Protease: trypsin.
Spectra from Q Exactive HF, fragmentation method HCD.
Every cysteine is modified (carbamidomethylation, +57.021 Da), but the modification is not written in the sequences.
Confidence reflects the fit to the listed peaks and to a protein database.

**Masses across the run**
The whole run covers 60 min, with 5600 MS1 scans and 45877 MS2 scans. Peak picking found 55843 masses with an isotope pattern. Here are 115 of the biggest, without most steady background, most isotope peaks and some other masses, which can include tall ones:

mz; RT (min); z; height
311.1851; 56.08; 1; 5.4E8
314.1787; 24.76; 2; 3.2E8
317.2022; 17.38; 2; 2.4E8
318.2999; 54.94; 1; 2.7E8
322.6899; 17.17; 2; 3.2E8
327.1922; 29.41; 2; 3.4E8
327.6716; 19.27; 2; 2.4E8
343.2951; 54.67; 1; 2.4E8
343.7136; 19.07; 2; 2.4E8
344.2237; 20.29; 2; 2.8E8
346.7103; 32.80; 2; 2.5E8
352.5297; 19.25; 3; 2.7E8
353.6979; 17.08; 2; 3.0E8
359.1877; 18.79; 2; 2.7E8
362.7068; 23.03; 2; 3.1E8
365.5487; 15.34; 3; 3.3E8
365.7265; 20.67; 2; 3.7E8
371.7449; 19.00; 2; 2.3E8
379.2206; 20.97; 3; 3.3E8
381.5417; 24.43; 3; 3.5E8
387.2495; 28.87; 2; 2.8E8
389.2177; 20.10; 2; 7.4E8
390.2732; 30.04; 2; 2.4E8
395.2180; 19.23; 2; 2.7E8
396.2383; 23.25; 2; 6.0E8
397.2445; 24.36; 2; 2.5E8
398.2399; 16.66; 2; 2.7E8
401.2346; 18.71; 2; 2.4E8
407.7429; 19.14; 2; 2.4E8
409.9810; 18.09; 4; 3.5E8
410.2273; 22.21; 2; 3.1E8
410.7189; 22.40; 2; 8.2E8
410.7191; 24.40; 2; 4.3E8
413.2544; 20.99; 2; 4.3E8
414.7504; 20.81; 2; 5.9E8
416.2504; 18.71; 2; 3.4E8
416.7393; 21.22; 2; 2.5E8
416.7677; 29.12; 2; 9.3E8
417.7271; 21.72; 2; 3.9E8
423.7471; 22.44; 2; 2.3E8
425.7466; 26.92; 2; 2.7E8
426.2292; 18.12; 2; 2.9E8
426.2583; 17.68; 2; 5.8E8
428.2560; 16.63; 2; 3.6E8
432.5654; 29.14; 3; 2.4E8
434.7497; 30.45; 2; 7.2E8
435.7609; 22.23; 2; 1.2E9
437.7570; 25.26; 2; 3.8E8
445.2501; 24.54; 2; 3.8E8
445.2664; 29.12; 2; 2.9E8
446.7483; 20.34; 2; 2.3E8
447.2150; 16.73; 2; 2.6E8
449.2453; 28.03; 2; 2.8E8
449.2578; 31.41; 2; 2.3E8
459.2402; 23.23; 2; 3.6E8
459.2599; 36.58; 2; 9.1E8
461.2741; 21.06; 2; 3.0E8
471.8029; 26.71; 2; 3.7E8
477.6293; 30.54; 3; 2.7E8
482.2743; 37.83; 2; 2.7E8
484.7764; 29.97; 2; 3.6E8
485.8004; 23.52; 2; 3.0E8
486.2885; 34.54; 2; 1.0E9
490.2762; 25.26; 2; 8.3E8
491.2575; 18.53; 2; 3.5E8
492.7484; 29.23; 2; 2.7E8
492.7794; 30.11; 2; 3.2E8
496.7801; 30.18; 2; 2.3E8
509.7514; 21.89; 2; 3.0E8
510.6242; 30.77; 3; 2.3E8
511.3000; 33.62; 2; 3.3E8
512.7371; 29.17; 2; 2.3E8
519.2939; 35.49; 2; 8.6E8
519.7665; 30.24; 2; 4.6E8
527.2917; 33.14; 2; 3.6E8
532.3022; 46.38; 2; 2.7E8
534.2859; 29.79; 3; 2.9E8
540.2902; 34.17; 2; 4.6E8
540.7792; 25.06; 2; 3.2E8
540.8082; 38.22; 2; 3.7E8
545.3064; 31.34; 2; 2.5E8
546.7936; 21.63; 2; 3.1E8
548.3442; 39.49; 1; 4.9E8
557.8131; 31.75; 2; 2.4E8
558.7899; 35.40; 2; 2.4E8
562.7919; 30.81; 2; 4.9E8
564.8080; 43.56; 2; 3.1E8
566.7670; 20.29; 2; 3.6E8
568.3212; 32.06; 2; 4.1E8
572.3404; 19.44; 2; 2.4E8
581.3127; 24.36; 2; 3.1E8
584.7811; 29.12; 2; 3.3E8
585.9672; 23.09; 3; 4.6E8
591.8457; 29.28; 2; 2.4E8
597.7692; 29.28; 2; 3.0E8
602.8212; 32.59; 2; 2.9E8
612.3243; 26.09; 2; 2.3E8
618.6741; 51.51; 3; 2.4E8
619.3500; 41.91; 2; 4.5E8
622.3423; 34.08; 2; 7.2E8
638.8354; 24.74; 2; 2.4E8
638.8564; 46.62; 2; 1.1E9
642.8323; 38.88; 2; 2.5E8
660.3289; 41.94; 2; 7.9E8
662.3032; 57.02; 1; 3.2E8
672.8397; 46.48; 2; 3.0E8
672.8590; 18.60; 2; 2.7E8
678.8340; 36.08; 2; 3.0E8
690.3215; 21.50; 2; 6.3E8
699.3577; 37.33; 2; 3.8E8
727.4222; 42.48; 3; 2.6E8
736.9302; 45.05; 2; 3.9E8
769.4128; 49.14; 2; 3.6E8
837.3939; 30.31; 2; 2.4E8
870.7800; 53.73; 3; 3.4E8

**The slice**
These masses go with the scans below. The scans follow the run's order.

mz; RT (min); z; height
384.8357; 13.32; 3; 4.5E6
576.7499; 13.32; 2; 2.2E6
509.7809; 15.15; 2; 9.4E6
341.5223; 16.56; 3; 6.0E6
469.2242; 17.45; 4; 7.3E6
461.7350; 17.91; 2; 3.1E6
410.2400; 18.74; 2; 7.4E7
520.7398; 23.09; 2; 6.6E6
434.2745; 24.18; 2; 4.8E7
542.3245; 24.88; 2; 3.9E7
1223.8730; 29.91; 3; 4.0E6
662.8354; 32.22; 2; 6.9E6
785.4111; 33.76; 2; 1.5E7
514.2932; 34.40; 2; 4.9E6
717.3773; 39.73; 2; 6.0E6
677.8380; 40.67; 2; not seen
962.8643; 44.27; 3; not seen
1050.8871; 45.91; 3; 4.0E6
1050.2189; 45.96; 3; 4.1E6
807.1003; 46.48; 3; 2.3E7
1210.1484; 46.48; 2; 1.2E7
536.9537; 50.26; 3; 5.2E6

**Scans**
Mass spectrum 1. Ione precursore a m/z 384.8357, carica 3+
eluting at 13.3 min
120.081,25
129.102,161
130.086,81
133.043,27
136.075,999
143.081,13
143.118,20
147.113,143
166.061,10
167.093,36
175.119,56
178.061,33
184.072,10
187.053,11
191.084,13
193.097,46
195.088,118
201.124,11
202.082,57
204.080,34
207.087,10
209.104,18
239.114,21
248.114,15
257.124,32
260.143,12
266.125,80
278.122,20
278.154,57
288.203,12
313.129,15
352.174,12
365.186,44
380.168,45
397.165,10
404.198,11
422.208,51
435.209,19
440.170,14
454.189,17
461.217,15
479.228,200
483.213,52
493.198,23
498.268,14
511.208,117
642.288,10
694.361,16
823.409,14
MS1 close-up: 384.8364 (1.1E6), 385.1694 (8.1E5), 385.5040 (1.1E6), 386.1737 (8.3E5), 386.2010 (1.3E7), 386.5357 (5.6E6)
Marked peaks: y1 +K at 147.113, y2 +M at 278.154, y3 +S at 365.186, y4 +G at 422.208, y5 +G at 479.228, y6 +Y at 642.288, b2 +GH at 195.088, b3 +A at 266.125, b4 +M at 397.165, b5 +G at 454.189, b6 +G at 511.208, y1-H2O at 129.102, y1-NH3 at 130.086, y2-H2O at 260.143, y4-H2O at 404.198, y5-H2O at 461.217, b3-H2O at 248.114, b6-H2O at 493.198, a2 at 167.093, a6 at 483.213, internal GGS-H2O at 184.072, internal GGS at 202.082, internal HA at 209.104, imm. Y at 136.075
First choice: GHAMGGYGGSMK
Estimated confidence: high
Next best: none found

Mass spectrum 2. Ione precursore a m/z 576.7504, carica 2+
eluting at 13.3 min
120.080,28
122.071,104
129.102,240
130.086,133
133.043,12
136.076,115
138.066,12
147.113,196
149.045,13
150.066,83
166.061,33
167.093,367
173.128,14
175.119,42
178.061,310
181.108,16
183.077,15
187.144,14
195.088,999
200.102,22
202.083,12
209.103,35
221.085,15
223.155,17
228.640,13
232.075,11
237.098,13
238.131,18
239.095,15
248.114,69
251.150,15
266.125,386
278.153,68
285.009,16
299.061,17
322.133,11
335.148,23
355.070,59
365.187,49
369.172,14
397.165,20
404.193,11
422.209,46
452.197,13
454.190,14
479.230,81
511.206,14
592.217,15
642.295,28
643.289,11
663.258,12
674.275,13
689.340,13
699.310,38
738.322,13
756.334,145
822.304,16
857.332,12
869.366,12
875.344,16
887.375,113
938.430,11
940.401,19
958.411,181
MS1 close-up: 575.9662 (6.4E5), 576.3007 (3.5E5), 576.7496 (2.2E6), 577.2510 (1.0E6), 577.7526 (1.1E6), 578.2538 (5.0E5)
Same neutral mass as scan 1, at another charge and at about the same time. Recurring here: that scan's b5, b6, y1, y2, y3, y4, y5 and y6.
Marked peaks: y1 +K at 147.113, y2 +M at 278.153, y3 +S at 365.187, y4 +G at 422.209, y5 +G at 479.230, y6 +Y at 642.295, y7 +G at 699.310, y8 +G at 756.334, y9 +M at 887.375, y10 +A at 958.411, b2 +GH at 195.088, b3 +A at 266.125, b4 +M at 397.165, b5 +G at 454.190, b6 +G at 511.206, b7 +Y at 674.275, b10 +GGS at 875.344, y1-H2O at 129.102, y1-NH3 at 130.086, y4-H2O at 404.193, y8-H2O at 738.322, y9-H2O at 869.366, y10-H2O at 940.401, b3-H2O at 248.114, b10-H2O at 857.332, a2 at 167.093, a3 at 238.131, a4 at 369.172, internal HA-CO at 181.108, internal GGS at 202.083, internal HA at 209.103, imm. Y at 136.076
First choice: GHAMGGYGGSMK
Estimated confidence: high
Next best: none found

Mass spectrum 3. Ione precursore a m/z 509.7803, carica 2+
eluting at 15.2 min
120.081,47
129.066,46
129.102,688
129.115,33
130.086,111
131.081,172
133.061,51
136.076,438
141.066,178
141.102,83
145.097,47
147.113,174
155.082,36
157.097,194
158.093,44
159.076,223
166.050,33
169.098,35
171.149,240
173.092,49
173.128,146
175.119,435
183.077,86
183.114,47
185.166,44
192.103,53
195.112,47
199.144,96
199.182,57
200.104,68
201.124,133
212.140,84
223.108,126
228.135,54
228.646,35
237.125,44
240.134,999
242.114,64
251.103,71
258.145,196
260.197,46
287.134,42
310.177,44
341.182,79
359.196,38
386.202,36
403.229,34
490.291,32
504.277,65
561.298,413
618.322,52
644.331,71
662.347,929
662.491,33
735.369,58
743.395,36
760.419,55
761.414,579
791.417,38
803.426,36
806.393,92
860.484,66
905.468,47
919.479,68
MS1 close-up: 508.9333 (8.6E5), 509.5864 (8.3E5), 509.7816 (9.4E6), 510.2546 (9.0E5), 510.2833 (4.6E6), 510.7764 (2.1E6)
Marked peaks: y1 +R at 175.119, y3 +VE at 403.229, y4 +T at 504.277, y5 +G at 561.298, y6 +T at 662.347, y7 +V at 761.414, y8 +V at 860.484, b2 +GT at 159.076, b3 +V at 258.145, y1-NH3 at 158.093, y2-NH3 at 287.134, y3-NH3 at 386.202, y6-H2O at 644.331, b2-H2O at 141.066, b3-H2O at 240.134, a2 at 131.081, internal VV-CO at 171.149, internal TV-CO at 173.128, internal TV-H2O at 183.114, internal VV at 199.144, internal TV at 201.124, imm. R at 129.115
First choice: GTVVTGTVER
Estimated confidence: high
Next best: none found

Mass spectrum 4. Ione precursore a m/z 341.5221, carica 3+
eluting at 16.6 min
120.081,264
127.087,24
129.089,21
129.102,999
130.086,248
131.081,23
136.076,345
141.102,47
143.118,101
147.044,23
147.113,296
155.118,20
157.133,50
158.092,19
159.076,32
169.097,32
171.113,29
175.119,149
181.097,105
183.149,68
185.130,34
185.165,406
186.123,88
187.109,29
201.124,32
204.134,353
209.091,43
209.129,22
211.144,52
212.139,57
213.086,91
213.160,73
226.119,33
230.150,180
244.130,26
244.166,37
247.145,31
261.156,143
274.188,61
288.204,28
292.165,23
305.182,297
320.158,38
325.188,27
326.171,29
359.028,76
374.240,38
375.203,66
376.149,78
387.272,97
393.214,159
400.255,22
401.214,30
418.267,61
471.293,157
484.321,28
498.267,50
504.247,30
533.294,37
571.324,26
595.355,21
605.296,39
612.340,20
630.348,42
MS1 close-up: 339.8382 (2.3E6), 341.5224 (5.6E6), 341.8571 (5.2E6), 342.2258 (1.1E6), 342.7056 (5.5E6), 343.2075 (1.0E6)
Marked peaks: y1 +K at 147.113, y2 +G at 204.134, y3 +T at 305.182, y4 +L at 418.267, y5 +D at 533.294, y6 +P at 630.348, b2 +TK at 230.150, b3 +Y at 393.214, b5 +PD at 605.296, y1-H2O at 129.102, y1-NH3 at 130.086, y2-H2O at 186.123, y2-NH3 at 187.109, y4-H2O at 400.255, y4-NH3++ at 201.124, y6-H2O at 612.340, b2-H2O at 212.139, b3-H2O at 375.203, b7-H2O++ at 401.214, internal PDL at 326.171, internal YPD at 376.149, internal KYPD at 504.247, imm. Y at 136.076
First choice: TKYPDLTGK
Estimated confidence: high
Next best: none found

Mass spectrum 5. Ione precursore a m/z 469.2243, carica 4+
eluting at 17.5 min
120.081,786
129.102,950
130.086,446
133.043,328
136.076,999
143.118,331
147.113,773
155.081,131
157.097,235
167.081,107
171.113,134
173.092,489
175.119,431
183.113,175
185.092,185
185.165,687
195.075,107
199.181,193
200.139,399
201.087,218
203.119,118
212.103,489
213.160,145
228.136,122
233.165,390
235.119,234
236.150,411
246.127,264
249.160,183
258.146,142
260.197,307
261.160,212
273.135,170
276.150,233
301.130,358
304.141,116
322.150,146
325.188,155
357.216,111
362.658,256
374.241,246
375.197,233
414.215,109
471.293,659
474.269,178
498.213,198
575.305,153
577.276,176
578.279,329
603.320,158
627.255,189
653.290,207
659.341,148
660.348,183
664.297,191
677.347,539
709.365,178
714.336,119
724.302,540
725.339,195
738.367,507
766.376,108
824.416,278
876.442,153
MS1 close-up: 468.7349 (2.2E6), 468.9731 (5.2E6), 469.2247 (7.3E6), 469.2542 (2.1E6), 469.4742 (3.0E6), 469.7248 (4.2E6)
Marked peaks: y1 +K at 147.113, y2 +L at 260.197, y3 +N at 374.241, y4 +P at 471.293, y4++ at 236.150, b2 +SP at 185.092, b3 +H at 322.150, y1-H2O at 129.102, y1-NH3 at 130.086, y3-NH3 at 357.216, b2-H2O at 167.081, b3-H2O at 304.141, a2 at 157.097, internal PNL at 325.188, internal HYL at 414.215, internal HYLY at 577.276, imm. C(cam) at 133.043, imm. Y at 136.076, internal HYLY isotope at 578.279
First choice: SPHYLYHCTENPNLK picked at isotope +1
Estimated confidence: fairly high
Next best: none found

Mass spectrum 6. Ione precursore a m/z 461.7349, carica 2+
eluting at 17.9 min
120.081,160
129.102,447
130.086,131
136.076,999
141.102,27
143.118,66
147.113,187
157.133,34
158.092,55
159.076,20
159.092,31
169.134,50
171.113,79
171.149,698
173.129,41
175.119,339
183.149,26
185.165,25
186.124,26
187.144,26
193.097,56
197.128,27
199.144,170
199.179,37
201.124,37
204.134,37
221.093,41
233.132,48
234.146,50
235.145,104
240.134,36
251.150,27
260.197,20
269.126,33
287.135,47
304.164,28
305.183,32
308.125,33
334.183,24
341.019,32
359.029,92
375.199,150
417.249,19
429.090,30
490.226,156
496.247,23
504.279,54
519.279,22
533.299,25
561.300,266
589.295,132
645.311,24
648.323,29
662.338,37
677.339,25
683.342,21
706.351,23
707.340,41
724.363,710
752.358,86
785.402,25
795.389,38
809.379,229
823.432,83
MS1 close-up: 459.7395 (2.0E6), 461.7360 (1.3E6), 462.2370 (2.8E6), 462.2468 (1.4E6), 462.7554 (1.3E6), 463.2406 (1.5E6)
Marked peaks: y1 +R at 175.119, y2 +E at 304.164, y3 +A at 375.199, y4 +D at 490.226, y5 +V at 589.295, y6 +Y at 752.358, y7 +G at 809.379, b2 +LG at 171.113, y1-NH3 at 158.092, y2-NH3 at 287.135, a2 at 143.118, imm. Y at 136.076
First choice: LGYVDAER
Estimated confidence: high
Next best: none found

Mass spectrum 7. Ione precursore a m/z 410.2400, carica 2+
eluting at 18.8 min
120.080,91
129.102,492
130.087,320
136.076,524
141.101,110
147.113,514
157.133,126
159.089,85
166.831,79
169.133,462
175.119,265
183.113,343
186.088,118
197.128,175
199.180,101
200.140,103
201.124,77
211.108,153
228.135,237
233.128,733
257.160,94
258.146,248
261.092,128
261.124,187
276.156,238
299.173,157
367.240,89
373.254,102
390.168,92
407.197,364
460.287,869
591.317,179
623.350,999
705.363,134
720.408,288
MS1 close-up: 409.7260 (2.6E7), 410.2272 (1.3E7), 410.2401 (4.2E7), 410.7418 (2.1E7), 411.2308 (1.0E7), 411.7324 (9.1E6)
Marked peaks: y1 +R at 175.119, y3 +VV at 373.254, y4 +S at 460.287, y5 +Y at 623.350, y6 +P at 720.408, b2 +VP at 197.128, y2-NH3 at 257.160, a2 at 169.133, internal PY-CO at 233.128, internal PY at 261.124, imm. Y at 136.076
First choice: VPYSVVR
Estimated confidence: fairly high
Next best: none found

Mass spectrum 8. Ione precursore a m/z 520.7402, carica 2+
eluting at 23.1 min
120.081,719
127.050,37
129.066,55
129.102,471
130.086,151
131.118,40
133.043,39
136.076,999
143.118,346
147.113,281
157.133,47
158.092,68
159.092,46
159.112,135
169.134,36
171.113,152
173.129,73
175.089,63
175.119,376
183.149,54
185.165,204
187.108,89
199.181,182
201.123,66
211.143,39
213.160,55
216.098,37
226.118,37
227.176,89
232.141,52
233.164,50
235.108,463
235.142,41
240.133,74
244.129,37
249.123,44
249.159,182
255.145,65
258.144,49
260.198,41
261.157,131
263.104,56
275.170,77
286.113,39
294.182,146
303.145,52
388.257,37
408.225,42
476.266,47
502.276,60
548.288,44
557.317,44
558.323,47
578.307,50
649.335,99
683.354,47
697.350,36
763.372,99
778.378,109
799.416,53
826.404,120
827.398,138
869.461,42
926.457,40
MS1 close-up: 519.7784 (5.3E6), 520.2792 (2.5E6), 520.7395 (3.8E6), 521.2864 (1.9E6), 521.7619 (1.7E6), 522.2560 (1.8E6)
Marked peaks: y1 +K at 147.113, y3 +GA at 275.170, y4 +L at 388.257, y5 +C at 548.288, y6 +T at 649.335, y7 +E at 778.378, b2 +DF at 263.104, y1-H2O at 129.102, y1-NH3 at 130.086, y2-NH3 at 201.123, y3-NH3 at 258.144, a2 at 235.108, imm. F at 120.081, imm. C(cam) at 133.043
First choice: DFETCLGAK
Estimated confidence: high
Next best: none found

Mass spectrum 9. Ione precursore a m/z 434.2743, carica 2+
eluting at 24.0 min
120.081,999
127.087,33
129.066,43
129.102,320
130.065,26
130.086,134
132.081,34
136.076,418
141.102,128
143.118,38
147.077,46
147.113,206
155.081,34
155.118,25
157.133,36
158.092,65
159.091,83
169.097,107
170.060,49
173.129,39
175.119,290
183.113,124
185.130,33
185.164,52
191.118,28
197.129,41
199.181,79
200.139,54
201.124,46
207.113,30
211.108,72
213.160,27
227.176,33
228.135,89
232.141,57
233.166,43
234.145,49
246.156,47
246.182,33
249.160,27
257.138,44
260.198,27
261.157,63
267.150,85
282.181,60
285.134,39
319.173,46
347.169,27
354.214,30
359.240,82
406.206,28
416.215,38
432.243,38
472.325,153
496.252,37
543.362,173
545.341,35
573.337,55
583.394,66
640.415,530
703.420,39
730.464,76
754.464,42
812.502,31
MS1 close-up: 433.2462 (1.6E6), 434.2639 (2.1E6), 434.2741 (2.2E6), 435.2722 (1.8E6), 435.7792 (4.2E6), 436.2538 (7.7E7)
Marked peaks: y1 +R at 175.119, y2 +A at 246.156, y3 +L at 359.240, y4 +L at 472.325, y5 +A at 543.362, y6 +P at 640.415, y7 +N at 754.464, b2 +IN at 228.135, y1-NH3 at 158.092, b2-NH3 at 211.108, a2 at 200.139, internal PAL at 282.181
First choice: INPALLAR
Estimated confidence: high
Next best: none found

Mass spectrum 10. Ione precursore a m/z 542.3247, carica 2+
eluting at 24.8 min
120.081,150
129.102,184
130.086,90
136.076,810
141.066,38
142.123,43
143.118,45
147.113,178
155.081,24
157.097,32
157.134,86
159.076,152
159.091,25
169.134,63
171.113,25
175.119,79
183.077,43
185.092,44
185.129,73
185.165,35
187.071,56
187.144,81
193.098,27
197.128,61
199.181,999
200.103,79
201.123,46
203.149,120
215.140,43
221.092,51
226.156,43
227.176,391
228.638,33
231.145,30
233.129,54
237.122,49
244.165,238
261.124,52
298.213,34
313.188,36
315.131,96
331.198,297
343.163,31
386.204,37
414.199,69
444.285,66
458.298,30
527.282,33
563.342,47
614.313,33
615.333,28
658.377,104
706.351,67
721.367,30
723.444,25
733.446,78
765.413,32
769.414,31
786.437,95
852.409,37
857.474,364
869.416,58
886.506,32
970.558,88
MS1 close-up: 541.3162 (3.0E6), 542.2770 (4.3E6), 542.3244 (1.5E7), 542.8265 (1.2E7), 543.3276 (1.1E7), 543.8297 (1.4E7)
Marked peaks: y1 +K at 147.113, y2 +P at 244.165, y3 +S at 331.198, y4 +I at 444.285, y6 +DV at 658.377, y7 +Q at 786.437, y8 +A at 857.474, y9 +L at 970.558, b2 +IL at 227.176, b3 +A at 298.213, y1-H2O at 129.102, y1-NH3 at 130.086, y2-H2O at 226.156, y3-H2O at 313.188, y7-NH3 at 769.414, a2 at 199.181, internal SP-CO at 157.097, internal LA-CO at 157.134, internal SP at 185.092, internal LA at 185.129, internal AQ at 200.103, internal IS at 201.123, internal AQD at 315.131, internal QDV at 343.163, internal AQDV at 414.199
First choice: ILAQDVISPK
Estimated confidence: high
Next best: none found

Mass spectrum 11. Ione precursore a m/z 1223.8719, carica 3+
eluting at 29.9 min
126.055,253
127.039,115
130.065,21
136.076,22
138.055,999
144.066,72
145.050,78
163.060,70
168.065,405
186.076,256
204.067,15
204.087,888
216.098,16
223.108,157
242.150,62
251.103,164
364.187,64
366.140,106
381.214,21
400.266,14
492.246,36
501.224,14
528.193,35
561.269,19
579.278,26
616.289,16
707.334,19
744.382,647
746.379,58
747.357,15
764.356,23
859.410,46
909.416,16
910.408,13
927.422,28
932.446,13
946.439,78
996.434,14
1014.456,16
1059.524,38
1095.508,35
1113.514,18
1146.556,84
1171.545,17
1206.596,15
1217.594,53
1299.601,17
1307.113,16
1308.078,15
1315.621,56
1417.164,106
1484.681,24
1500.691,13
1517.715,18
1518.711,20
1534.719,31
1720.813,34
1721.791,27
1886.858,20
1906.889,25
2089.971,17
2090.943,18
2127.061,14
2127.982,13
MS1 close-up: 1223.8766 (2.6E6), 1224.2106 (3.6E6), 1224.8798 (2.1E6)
Marked peaks: y3 +RPK at 400.266, y6 +PSC at 744.382, y7 +D at 859.410, y8 +S at 946.439, y9 +L at 1059.524, y10 +S at 1146.556, y11 +A at 1217.594, y13 +WN at 1517.715, b2 +SY at 251.103, b3 +L at 364.187, b4 +Q at 492.246, b5 +S at 579.278, b6 +Q at 707.334, b7 +G at 764.356, b8 +Y at 927.422, b9 +S at 1014.456, b10 +V at 1113.514, b11 +W at 1299.601, b13 +NA at 1484.681, b17 at 1886.858, y13-NH3 at 1500.691, y17-NH3 at 1906.889, b5-H2O at 561.269, b8-H2O at 909.416, b9-H2O at 996.434, b10-H2O at 1095.508, a2 at 223.108, HexNAc fragment oxonium at 138.055, HexNAc fragment oxonium at 144.066, HexNAc-2H2O oxonium at 168.065, HexNAc-H2O oxonium at 186.076, HexNAc oxonium at 204.087, HexHexNAc oxonium at 366.140, Hex2HexNAc oxonium at 528.193, Y0++ at 1315.621, Y1++ at 1417.164, Y2++ at 1518.711, internal QS at 216.098, internal LQ at 242.150, internal PSCR at 501.224, imm. Y at 136.076
First choice: SYLQSQGYSVWNASLSDPSCRPK plus an N-glycan near 1038 Da; its composition is open, taking the precursor as the M+1 isotope peak
Estimated confidence: fairly high
Next best: none found

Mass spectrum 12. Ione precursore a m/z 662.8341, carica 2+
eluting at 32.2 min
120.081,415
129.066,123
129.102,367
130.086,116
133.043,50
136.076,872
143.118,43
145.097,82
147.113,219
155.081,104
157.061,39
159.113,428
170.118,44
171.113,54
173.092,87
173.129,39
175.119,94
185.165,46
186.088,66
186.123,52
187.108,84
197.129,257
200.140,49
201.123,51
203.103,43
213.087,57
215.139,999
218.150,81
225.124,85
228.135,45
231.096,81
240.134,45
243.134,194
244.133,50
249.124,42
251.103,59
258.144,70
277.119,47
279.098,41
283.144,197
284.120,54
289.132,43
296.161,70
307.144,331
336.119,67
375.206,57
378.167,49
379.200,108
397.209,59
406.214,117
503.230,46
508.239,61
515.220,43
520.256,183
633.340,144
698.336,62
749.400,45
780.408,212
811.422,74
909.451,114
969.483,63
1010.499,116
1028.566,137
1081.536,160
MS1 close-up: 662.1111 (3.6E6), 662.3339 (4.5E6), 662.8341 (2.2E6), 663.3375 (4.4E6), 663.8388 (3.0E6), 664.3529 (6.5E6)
Marked peaks: y1 +K at 147.113, y2 +C at 307.144, y3 +V at 406.214, y4 +N at 520.256, y5 +L at 633.340, y6 +F at 780.408, y7 +E at 909.451, y8 +T at 1010.499, y9 +A at 1081.536, b2 +EI at 243.134, y1-H2O at 129.102, y1-NH3 at 130.086, y2-H2O at 289.132, y4-NH3 at 503.230, b2-H2O at 225.124, b3-H2O at 296.161, b4-H2O at 397.209, a2 at 215.139, internal AT-CO at 145.097, internal AT-H2O at 155.081, internal AT at 173.092, internal LN-CO at 200.140, internal TE-CO at 203.103, internal TE-H2O at 213.087, internal LN at 228.135, internal TE at 231.096, internal EF-CO at 249.124, internal EF at 277.119, internal FLN at 375.206, internal TEF at 378.167, imm. F at 120.081, imm. C(cam) at 133.043
First choice: EIATEFLNVCK picked at isotope +1
Estimated confidence: high
Next best: none found

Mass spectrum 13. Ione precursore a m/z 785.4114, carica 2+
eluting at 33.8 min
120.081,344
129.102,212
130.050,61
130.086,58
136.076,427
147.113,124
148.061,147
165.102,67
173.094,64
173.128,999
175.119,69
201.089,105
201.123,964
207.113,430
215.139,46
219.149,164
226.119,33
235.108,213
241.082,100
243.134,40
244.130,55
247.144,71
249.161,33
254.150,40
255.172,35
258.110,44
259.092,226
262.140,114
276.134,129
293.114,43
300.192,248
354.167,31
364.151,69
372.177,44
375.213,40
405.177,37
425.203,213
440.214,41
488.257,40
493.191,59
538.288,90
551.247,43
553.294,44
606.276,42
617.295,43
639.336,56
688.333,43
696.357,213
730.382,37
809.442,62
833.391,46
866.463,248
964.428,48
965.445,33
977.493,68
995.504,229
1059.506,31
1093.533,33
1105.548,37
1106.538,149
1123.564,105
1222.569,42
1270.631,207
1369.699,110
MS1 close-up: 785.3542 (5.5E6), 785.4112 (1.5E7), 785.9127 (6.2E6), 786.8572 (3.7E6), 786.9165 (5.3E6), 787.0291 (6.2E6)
Marked peaks: y1 +K at 147.113, y2 +D at 262.140, y3 +Y at 425.203, y4 +I at 538.288, y5 +T at 639.336, y6 +G at 696.357, y7 +L at 809.442, y8 +G at 866.463, y9 +E at 995.504, y10 +Q at 1123.564, y11 +F at 1270.631, y12 +V at 1369.699, b2 +TV at 201.123, b3 +V at 300.192, y1-H2O at 129.102, y1-NH3 at 130.086, y2-H2O at 244.130, y9-H2O at 977.493, y10-H2O at 1105.548, y10-NH3 at 1106.538, a2 at 173.128, internal TI at 215.139, internal VF-CO at 219.149, internal VF at 247.144, internal QE at 258.110, internal FQ at 276.134, internal FQE at 405.177, imm. F at 120.081, imm. Y at 136.076
First choice: TVVFQEGLGTIYDK
Estimated confidence: high
Next best: none found

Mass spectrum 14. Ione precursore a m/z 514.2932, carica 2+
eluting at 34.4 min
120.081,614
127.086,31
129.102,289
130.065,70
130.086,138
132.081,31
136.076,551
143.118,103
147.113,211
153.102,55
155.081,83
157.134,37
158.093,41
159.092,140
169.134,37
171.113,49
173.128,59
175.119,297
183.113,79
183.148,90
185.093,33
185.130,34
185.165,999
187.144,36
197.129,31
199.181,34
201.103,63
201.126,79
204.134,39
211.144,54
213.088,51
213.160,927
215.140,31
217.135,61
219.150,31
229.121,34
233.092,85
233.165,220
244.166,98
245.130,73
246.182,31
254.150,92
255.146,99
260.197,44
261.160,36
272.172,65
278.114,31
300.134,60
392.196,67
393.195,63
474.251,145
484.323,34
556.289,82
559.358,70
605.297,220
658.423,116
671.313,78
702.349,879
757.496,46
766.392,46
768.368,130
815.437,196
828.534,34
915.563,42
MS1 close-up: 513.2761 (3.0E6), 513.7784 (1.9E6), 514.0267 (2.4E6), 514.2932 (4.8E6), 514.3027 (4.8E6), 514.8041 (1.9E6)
Marked peaks: y1 +R at 175.119, y2 +P at 272.172, y4 +AM at 474.251, y5 +M at 605.297, y6 +P at 702.349, y7 +L at 815.437, b2 +VL at 213.160, y1-NH3 at 158.093, y2-NH3 at 255.146, a2 at 185.165, internal LP-CO at 183.148, internal LP at 211.144
First choice: VLLPMAMPR
Estimated confidence: high
Next best: none found

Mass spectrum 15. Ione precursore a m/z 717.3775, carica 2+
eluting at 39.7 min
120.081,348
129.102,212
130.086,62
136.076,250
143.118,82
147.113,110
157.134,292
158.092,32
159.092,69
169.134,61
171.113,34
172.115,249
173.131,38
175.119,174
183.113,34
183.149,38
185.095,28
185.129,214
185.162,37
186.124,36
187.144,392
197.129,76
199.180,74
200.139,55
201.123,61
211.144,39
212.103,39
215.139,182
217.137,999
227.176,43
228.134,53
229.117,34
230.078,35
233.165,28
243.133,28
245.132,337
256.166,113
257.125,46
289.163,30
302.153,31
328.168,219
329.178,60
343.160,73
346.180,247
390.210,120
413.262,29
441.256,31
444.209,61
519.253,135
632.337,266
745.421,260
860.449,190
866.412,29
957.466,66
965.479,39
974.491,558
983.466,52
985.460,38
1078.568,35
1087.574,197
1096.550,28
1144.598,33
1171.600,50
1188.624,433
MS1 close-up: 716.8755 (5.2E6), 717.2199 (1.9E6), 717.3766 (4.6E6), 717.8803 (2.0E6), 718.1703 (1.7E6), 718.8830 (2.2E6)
Marked peaks: y1 +R at 175.119, y2 +N at 289.163, y3 +T at 390.210, y4 +E at 519.253, y5 +L at 632.337, y6 +I at 745.421, y7 +D at 860.449, y8 +N at 974.491, y9 +I at 1087.574, y10 +T at 1188.624, b2 +MI at 245.132, b3 +T at 346.180, b10 at 1144.598, y1-NH3 at 158.092, y8-NH3 at 957.466, y10-NH3 at 1171.600, b3-H2O at 328.168, b4-H2O at 441.256, a2 at 217.137, internal IT-CO at 187.144, internal IT-H2O at 197.129, internal IL-CO at 199.180, internal IN-CO at 200.139, internal DI-CO at 201.123, internal IT at 215.139, internal IL at 227.176, internal IN at 228.134, internal DI at 229.117, internal ND at 230.078, internal LE at 243.133, internal IND at 343.160, internal TIND at 444.209
First choice: MITINDILETNR picked at isotope +1
Estimated confidence: fairly high
Next best: none found

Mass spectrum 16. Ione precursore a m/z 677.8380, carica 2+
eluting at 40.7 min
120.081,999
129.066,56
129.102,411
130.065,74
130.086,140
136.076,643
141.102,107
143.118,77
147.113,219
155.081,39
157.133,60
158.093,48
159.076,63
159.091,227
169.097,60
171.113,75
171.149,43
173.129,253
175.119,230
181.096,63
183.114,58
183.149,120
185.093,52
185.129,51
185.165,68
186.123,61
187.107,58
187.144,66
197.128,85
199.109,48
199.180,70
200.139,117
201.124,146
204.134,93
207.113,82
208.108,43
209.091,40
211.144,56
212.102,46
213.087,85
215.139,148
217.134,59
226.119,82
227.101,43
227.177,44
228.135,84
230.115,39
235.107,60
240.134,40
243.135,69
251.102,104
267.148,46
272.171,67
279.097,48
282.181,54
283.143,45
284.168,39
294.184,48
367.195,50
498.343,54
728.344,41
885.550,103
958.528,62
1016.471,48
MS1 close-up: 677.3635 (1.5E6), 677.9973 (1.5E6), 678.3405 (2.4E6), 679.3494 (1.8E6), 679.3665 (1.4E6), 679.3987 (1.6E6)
Marked peaks: y1 +K at 147.113, y2 +F at 294.184, y8 at 1016.471, b2 +QP at 226.119, y1-H2O at 129.102, y1-NH3 at 130.086, b2-H2O at 208.108, b2-NH3 at 209.091, imm. F at 120.081, imm. Y at 136.076
First choice: QPIPDFAEYFK
Estimated confidence: fairly high
Next best: none found

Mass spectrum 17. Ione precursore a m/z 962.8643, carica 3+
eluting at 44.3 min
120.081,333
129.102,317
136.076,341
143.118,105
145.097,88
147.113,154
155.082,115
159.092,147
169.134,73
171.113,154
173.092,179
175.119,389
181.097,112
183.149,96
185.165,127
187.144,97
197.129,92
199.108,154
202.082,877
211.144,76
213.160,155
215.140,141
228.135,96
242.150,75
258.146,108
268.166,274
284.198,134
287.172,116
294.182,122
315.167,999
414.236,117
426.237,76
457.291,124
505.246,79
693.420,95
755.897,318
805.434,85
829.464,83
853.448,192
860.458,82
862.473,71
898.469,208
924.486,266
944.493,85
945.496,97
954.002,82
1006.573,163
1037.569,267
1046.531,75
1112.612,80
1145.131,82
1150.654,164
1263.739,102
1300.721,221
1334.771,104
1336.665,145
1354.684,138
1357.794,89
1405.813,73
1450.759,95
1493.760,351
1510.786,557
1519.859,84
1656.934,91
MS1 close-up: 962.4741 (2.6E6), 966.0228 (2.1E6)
Marked peaks: y1 +K at 147.113, y4 +GRP at 457.291, y6 +HV at 693.420, y7 +C at 853.448, y8 +A at 924.486, y9 +L at 1037.569, y10 +I at 1150.654, y11 +L at 1263.739, y12 +A at 1334.771, y13 +A at 1405.813, y14 +N at 1519.859, y15 +H at 1656.934, y18++ +LLE at 1006.573, y20++ +NY at 1145.131, y23++ +PTL at 1300.721, b2 +AT at 173.092, y1-H2O at 129.102, b2-H2O at 155.082, b3-H2O at 268.166, a2 at 145.097, internal PTLN at 426.237, imm. Y at 136.076
First choice: ATLPTLNYLLEHNAALILACHVGRPK picked at isotope +1
Estimated confidence: high
Next best: none found

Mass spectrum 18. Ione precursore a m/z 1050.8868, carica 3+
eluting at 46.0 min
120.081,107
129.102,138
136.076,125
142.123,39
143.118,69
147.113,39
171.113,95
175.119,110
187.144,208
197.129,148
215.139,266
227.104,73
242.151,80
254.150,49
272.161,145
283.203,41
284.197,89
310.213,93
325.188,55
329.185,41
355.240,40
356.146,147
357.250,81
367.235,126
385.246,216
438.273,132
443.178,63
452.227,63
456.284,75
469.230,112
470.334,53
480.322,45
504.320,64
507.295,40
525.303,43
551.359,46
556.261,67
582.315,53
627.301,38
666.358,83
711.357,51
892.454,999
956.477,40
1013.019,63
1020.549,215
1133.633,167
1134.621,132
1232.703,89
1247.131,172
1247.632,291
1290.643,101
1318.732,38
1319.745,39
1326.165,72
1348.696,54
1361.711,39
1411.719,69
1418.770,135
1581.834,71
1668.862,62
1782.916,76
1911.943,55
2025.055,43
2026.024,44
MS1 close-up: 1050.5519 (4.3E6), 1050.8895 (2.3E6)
Marked peaks: y1 +R at 175.119, y3 +NY at 452.227, y5 +TI at 666.358, y7 +PE at 892.454, y8 +K at 1020.549, y9 +L at 1133.633, y10 +V at 1232.703, y12 +GE at 1418.770, y13 +Y at 1581.834, y14 +S at 1668.862, y15 +N at 1782.916, y16 +E at 1911.943, y16++ at 956.477, y17++ +L at 1013.019, y21++ at 1247.131, y22++ +S at 1290.643, y23++ +A at 1326.165, b2 +IT at 215.139, b4 +IG at 385.246, b2-H2O at 197.129, b3-H2O at 310.213, b4-H2O at 367.235, b5-H2O at 480.322, b6-H2O at 551.359, a2 at 187.144, a4 at 357.250, internal IG-CO at 143.118, internal IG at 171.113, internal PE at 227.104, internal GLA at 242.151, internal TIG-H2O at 254.150, internal TIG at 272.161, internal IGL at 284.197, internal TIN at 329.185, internal PEE at 356.146, internal SPEE at 443.178, internal PEEI at 469.230, internal PEEIL at 582.315, internal PEEILE at 711.357, imm. Y at 136.076, y21++ isotope at 1247.632
First choice: ITIGLASPEEILENSYGEVLKPETINYR picked at isotope +2
Estimated confidence: high
Next best: none found

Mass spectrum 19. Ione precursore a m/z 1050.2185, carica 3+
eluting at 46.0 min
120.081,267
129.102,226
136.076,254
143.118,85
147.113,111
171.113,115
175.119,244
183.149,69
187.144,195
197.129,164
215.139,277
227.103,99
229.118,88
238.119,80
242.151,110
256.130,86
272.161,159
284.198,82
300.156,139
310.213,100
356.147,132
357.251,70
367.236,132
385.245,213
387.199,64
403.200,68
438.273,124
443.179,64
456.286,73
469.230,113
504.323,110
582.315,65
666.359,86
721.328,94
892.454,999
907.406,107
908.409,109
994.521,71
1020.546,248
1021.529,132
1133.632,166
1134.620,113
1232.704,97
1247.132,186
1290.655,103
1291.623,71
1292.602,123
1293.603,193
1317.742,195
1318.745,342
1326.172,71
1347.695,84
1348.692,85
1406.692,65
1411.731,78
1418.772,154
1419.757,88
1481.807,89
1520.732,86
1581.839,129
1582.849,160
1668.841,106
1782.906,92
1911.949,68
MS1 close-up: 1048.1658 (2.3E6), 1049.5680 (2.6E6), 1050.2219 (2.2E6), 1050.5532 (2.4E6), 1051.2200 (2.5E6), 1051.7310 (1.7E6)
Marked peaks: y1 +R at 175.119, y5 at 666.359, y7 +PE at 892.454, y8 +K at 1020.546, y9 +L at 1133.632, y10 +V at 1232.704, y12 +GE at 1418.772, y13 +Y at 1581.839, y15 +NS at 1782.906, y16 +E at 1911.949, y21++ at 1247.132, y22++ +S at 1290.655, y23++ +A at 1326.172, b2 +IT at 215.139, b4 +IG at 385.245, b2-H2O at 197.129, b3-H2O at 310.213, b4-H2O at 367.236, a2 at 187.144, a4 at 357.251, internal IG-CO at 143.118, internal IG at 171.113, internal PE at 227.103, internal EV at 229.118, internal ASP-H2O at 238.119, internal GLA at 242.151, internal ASP at 256.130, internal TIG at 272.161, internal IGL at 284.198, internal PEE at 356.147, internal SPEE at 443.179, internal PEEI at 469.230, internal PEEIL at 582.315, imm. Y at 136.076, y13 isotope at 1582.849
First choice: ITIGLASPEEILENSYGEVLKPETINYR
Estimated confidence: high
Next best: none found

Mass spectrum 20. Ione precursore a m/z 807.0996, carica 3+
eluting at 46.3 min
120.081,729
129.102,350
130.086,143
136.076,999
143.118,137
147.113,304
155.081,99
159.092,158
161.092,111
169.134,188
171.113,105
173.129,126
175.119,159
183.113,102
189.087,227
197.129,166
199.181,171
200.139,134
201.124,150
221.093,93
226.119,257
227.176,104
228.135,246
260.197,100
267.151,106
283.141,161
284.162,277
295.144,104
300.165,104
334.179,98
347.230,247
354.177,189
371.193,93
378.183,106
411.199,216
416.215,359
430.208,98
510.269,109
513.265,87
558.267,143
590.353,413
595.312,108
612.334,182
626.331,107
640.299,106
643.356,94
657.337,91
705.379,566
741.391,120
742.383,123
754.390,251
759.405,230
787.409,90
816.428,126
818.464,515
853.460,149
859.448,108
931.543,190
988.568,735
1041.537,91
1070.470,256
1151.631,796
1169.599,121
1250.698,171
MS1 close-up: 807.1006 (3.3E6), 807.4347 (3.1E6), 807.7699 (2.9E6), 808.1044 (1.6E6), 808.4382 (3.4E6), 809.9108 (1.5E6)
Marked peaks: y1 +K at 147.113, y2 +I at 260.197, y3 +S at 347.230, y6 +GSV at 590.353, y7 +D at 705.379, y8 +I at 818.464, y9 +L at 931.543, y10 +G at 988.568, y11 +Y at 1151.631, y12 +V at 1250.698, b2 +TS at 189.087, b4 +LN at 416.215, b5 +P at 513.265, b6 +V at 612.334, b7 +F at 759.405, b8 +G at 816.428, b10 +PQ at 1041.537, b11 +Q at 1169.599, y1-H2O at 129.102, y1-NH3 at 130.086, b3-H2O at 284.162, b6-NH3 at 595.312, b7-H2O at 741.391, b7-NH3 at 742.383, a2 at 161.092, internal GL-CO at 143.118, internal GP at 155.081, internal PV-CO at 169.134, internal GL at 171.113, internal SL-CO at 173.129, internal SL-H2O at 183.113, internal PV at 197.129, internal LI-CO at 199.181, internal LN-CO at 200.139, internal SL at 201.124, internal YG at 221.093, internal PQ at 226.119, internal LI at 227.176, internal LN at 228.135, internal GPQ at 283.141, internal YGL at 334.179, internal PQQ at 354.177, internal GPQQ at 411.199, internal FGPQ at 430.208, internal PVFGPQ at 626.331, imm. F at 120.081, imm. Y at 136.076
First choice: TSLNPVFGPQQVYGLIDGSVSIK
Estimated confidence: high
Next best: none found

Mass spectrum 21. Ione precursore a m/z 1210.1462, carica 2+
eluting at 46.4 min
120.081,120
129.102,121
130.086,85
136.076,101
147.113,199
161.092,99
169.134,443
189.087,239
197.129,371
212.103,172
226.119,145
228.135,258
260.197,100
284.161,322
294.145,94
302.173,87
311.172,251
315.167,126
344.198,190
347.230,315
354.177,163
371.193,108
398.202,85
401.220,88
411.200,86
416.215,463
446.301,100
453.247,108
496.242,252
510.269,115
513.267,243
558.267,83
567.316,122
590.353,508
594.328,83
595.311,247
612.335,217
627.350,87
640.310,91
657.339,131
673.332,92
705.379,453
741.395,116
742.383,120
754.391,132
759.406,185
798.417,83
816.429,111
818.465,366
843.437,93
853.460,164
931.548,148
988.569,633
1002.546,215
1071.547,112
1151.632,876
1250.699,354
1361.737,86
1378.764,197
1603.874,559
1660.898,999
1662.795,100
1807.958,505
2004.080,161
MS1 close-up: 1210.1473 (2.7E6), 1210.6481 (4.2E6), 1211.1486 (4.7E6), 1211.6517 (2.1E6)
The same neutral mass as scan 20, at another charge and at about the same time. Shared peaks include scan 20's y3, y6, y7, y8, y9, y10, y11 and y12.
Marked peaks: y1 +K at 147.113, y2 +I at 260.197, y3 +S at 347.230, y4 +V at 446.301, y6 +GS at 590.353, y7 +D at 705.379, y8 +I at 818.465, y9 +L at 931.548, y10 +G at 988.569, y11 +Y at 1151.632, y12 +V at 1250.699, y13 +Q at 1378.764, y15 +PQ at 1603.874, y16 +G at 1660.898, y17 +F at 1807.958, y19 +PV at 2004.080, y19++ at 1002.546, b2 +TS at 189.087, b3 +L at 302.173, b4 +N at 416.215, b5 +P at 513.267, b6 +V at 612.335, b7 +F at 759.406, b8 +G at 816.429, y1-H2O at 129.102, y1-NH3 at 130.086, y11-H2O++ at 567.316, y13-NH3 at 1361.737, b3-H2O at 284.161, b4-H2O at 398.202, b5-NH3 at 496.242, b6-H2O at 594.328, b6-NH3 at 595.311, b7-H2O at 741.395, b7-NH3 at 742.383, b8-H2O at 798.417, a2 at 161.092, internal PV-CO at 169.134, internal PV at 197.129, internal NP at 212.103, internal PQ at 226.119, internal LN at 228.135, internal NPV at 311.172, internal SLN at 315.167, internal PVF at 344.198, internal PQQ at 354.177, internal PVFG at 401.220, internal GPQQ at 411.200, internal PQQV at 453.247, internal PQQVYG at 673.332, imm. F at 120.081, imm. Y at 136.076
First choice: TSLNPVFGPQQVYGLIDGSVSIK
Estimated confidence: high
Next best: none found

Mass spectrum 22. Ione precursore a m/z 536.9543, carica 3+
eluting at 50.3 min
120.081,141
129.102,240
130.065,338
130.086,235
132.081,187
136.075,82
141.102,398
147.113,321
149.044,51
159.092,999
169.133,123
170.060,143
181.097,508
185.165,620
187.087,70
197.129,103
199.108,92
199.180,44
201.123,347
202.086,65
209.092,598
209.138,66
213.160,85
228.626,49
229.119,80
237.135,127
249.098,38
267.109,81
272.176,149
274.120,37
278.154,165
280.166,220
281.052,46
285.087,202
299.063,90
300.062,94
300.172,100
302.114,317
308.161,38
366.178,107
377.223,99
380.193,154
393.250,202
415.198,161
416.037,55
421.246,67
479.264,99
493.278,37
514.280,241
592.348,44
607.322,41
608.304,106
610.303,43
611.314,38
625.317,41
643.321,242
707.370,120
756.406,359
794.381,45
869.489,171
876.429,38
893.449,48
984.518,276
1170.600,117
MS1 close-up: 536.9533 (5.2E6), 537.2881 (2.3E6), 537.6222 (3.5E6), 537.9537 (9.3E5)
Marked peaks: y1 +K at 147.113, y2 +M at 278.154, y3 +V at 377.223, y4 +H at 514.280, y5 +E at 643.321, y6 +L at 756.406, y7 +I at 869.489, y8 +D at 984.518, y9 +W at 1170.600, y1-H2O at 129.102, y1-NH3 at 130.086, y5-H2O at 625.317, b2-H2O at 209.092, b3-H2O at 308.161, b4-H2O at 421.246, b5-H2O at 607.322, a2 at 199.108, internal EHV at 366.178, internal LEH at 380.193, internal IWD at 415.198, internal LEHV at 479.264, internal ILEH at 493.278, internal PVIWD at 611.314, imm. W at 159.092
First choice: EPVIWDILEHVMK
Estimated confidence: high
Next best: none found

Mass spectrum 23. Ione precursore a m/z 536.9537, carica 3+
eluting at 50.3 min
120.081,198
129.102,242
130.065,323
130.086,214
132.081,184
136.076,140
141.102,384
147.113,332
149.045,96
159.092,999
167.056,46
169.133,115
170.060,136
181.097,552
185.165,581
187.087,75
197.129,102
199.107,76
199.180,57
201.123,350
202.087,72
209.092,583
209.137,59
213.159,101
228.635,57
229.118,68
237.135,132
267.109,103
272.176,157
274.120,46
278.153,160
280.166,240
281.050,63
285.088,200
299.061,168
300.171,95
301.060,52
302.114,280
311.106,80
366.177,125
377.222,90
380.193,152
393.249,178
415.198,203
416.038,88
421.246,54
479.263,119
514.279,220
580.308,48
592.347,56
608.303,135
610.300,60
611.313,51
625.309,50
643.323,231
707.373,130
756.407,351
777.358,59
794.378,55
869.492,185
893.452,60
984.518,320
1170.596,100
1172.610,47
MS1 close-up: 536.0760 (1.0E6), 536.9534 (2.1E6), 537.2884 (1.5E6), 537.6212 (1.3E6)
The same precursor as scan 22 and at about the same time. Recurring here: scan 22's y2, y3, y4, y5, y6, y7, y8 and y9.
Marked peaks: y1 +K at 147.113, y2 +M at 278.153, y3 +V at 377.222, y4 +H at 514.279, y5 +E at 643.323, y6 +L at 756.407, y7 +I at 869.492, y8 +D at 984.518, y9 +W at 1170.596, y1-H2O at 129.102, y1-NH3 at 130.086, y5-H2O at 625.309, b2-H2O at 209.092, b4-H2O at 421.246, a2 at 199.107, internal EHV at 366.177, internal LEH at 380.193, internal IWD at 415.198, internal LEHV at 479.263, imm. W at 159.092
First choice: EPVIWDILEHVMK
Estimated confidence: high
Next best: none found

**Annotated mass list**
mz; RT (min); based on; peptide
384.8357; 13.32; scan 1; GHAMGGYGGSMK
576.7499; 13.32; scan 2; GHAMGGYGGSMK
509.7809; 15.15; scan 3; GTVVTGTVER
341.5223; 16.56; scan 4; TKYPDLTGK
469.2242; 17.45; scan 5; SPHYLYHCTENPNLK picked at isotope +1
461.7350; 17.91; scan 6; LGYVDAER
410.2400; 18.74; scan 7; VPYSVVR
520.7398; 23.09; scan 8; DFETCLGAK
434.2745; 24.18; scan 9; INPALLAR
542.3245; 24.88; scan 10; ILAQDVISPK
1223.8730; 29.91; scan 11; SYLQSQGYSVWNASLSDPSCRPK carrying about 1038 Da of N-glycan of unsettled composition, taking the precursor as the M+1 isotope peak
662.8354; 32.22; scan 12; EIATEFLNVCK picked at isotope +1
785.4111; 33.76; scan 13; TVVFQEGLGTIYDK
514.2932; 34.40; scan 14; VLLPMAMPR
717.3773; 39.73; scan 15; MITINDILETNR picked at isotope +1
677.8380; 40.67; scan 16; QPIPDFAEYFK
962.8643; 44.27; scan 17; ATLPTLNYLLEHNAALILACHVGRPK picked at isotope +1
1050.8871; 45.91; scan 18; ITIGLASPEEILENSYGEVLKPETINYR picked at isotope +2
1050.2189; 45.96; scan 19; ITIGLASPEEILENSYGEVLKPETINYR
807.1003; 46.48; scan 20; TSLNPVFGPQQVYGLIDGSVSIK
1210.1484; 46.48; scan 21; TSLNPVFGPQQVYGLIDGSVSIK
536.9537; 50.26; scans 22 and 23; EPVIWDILEHVMK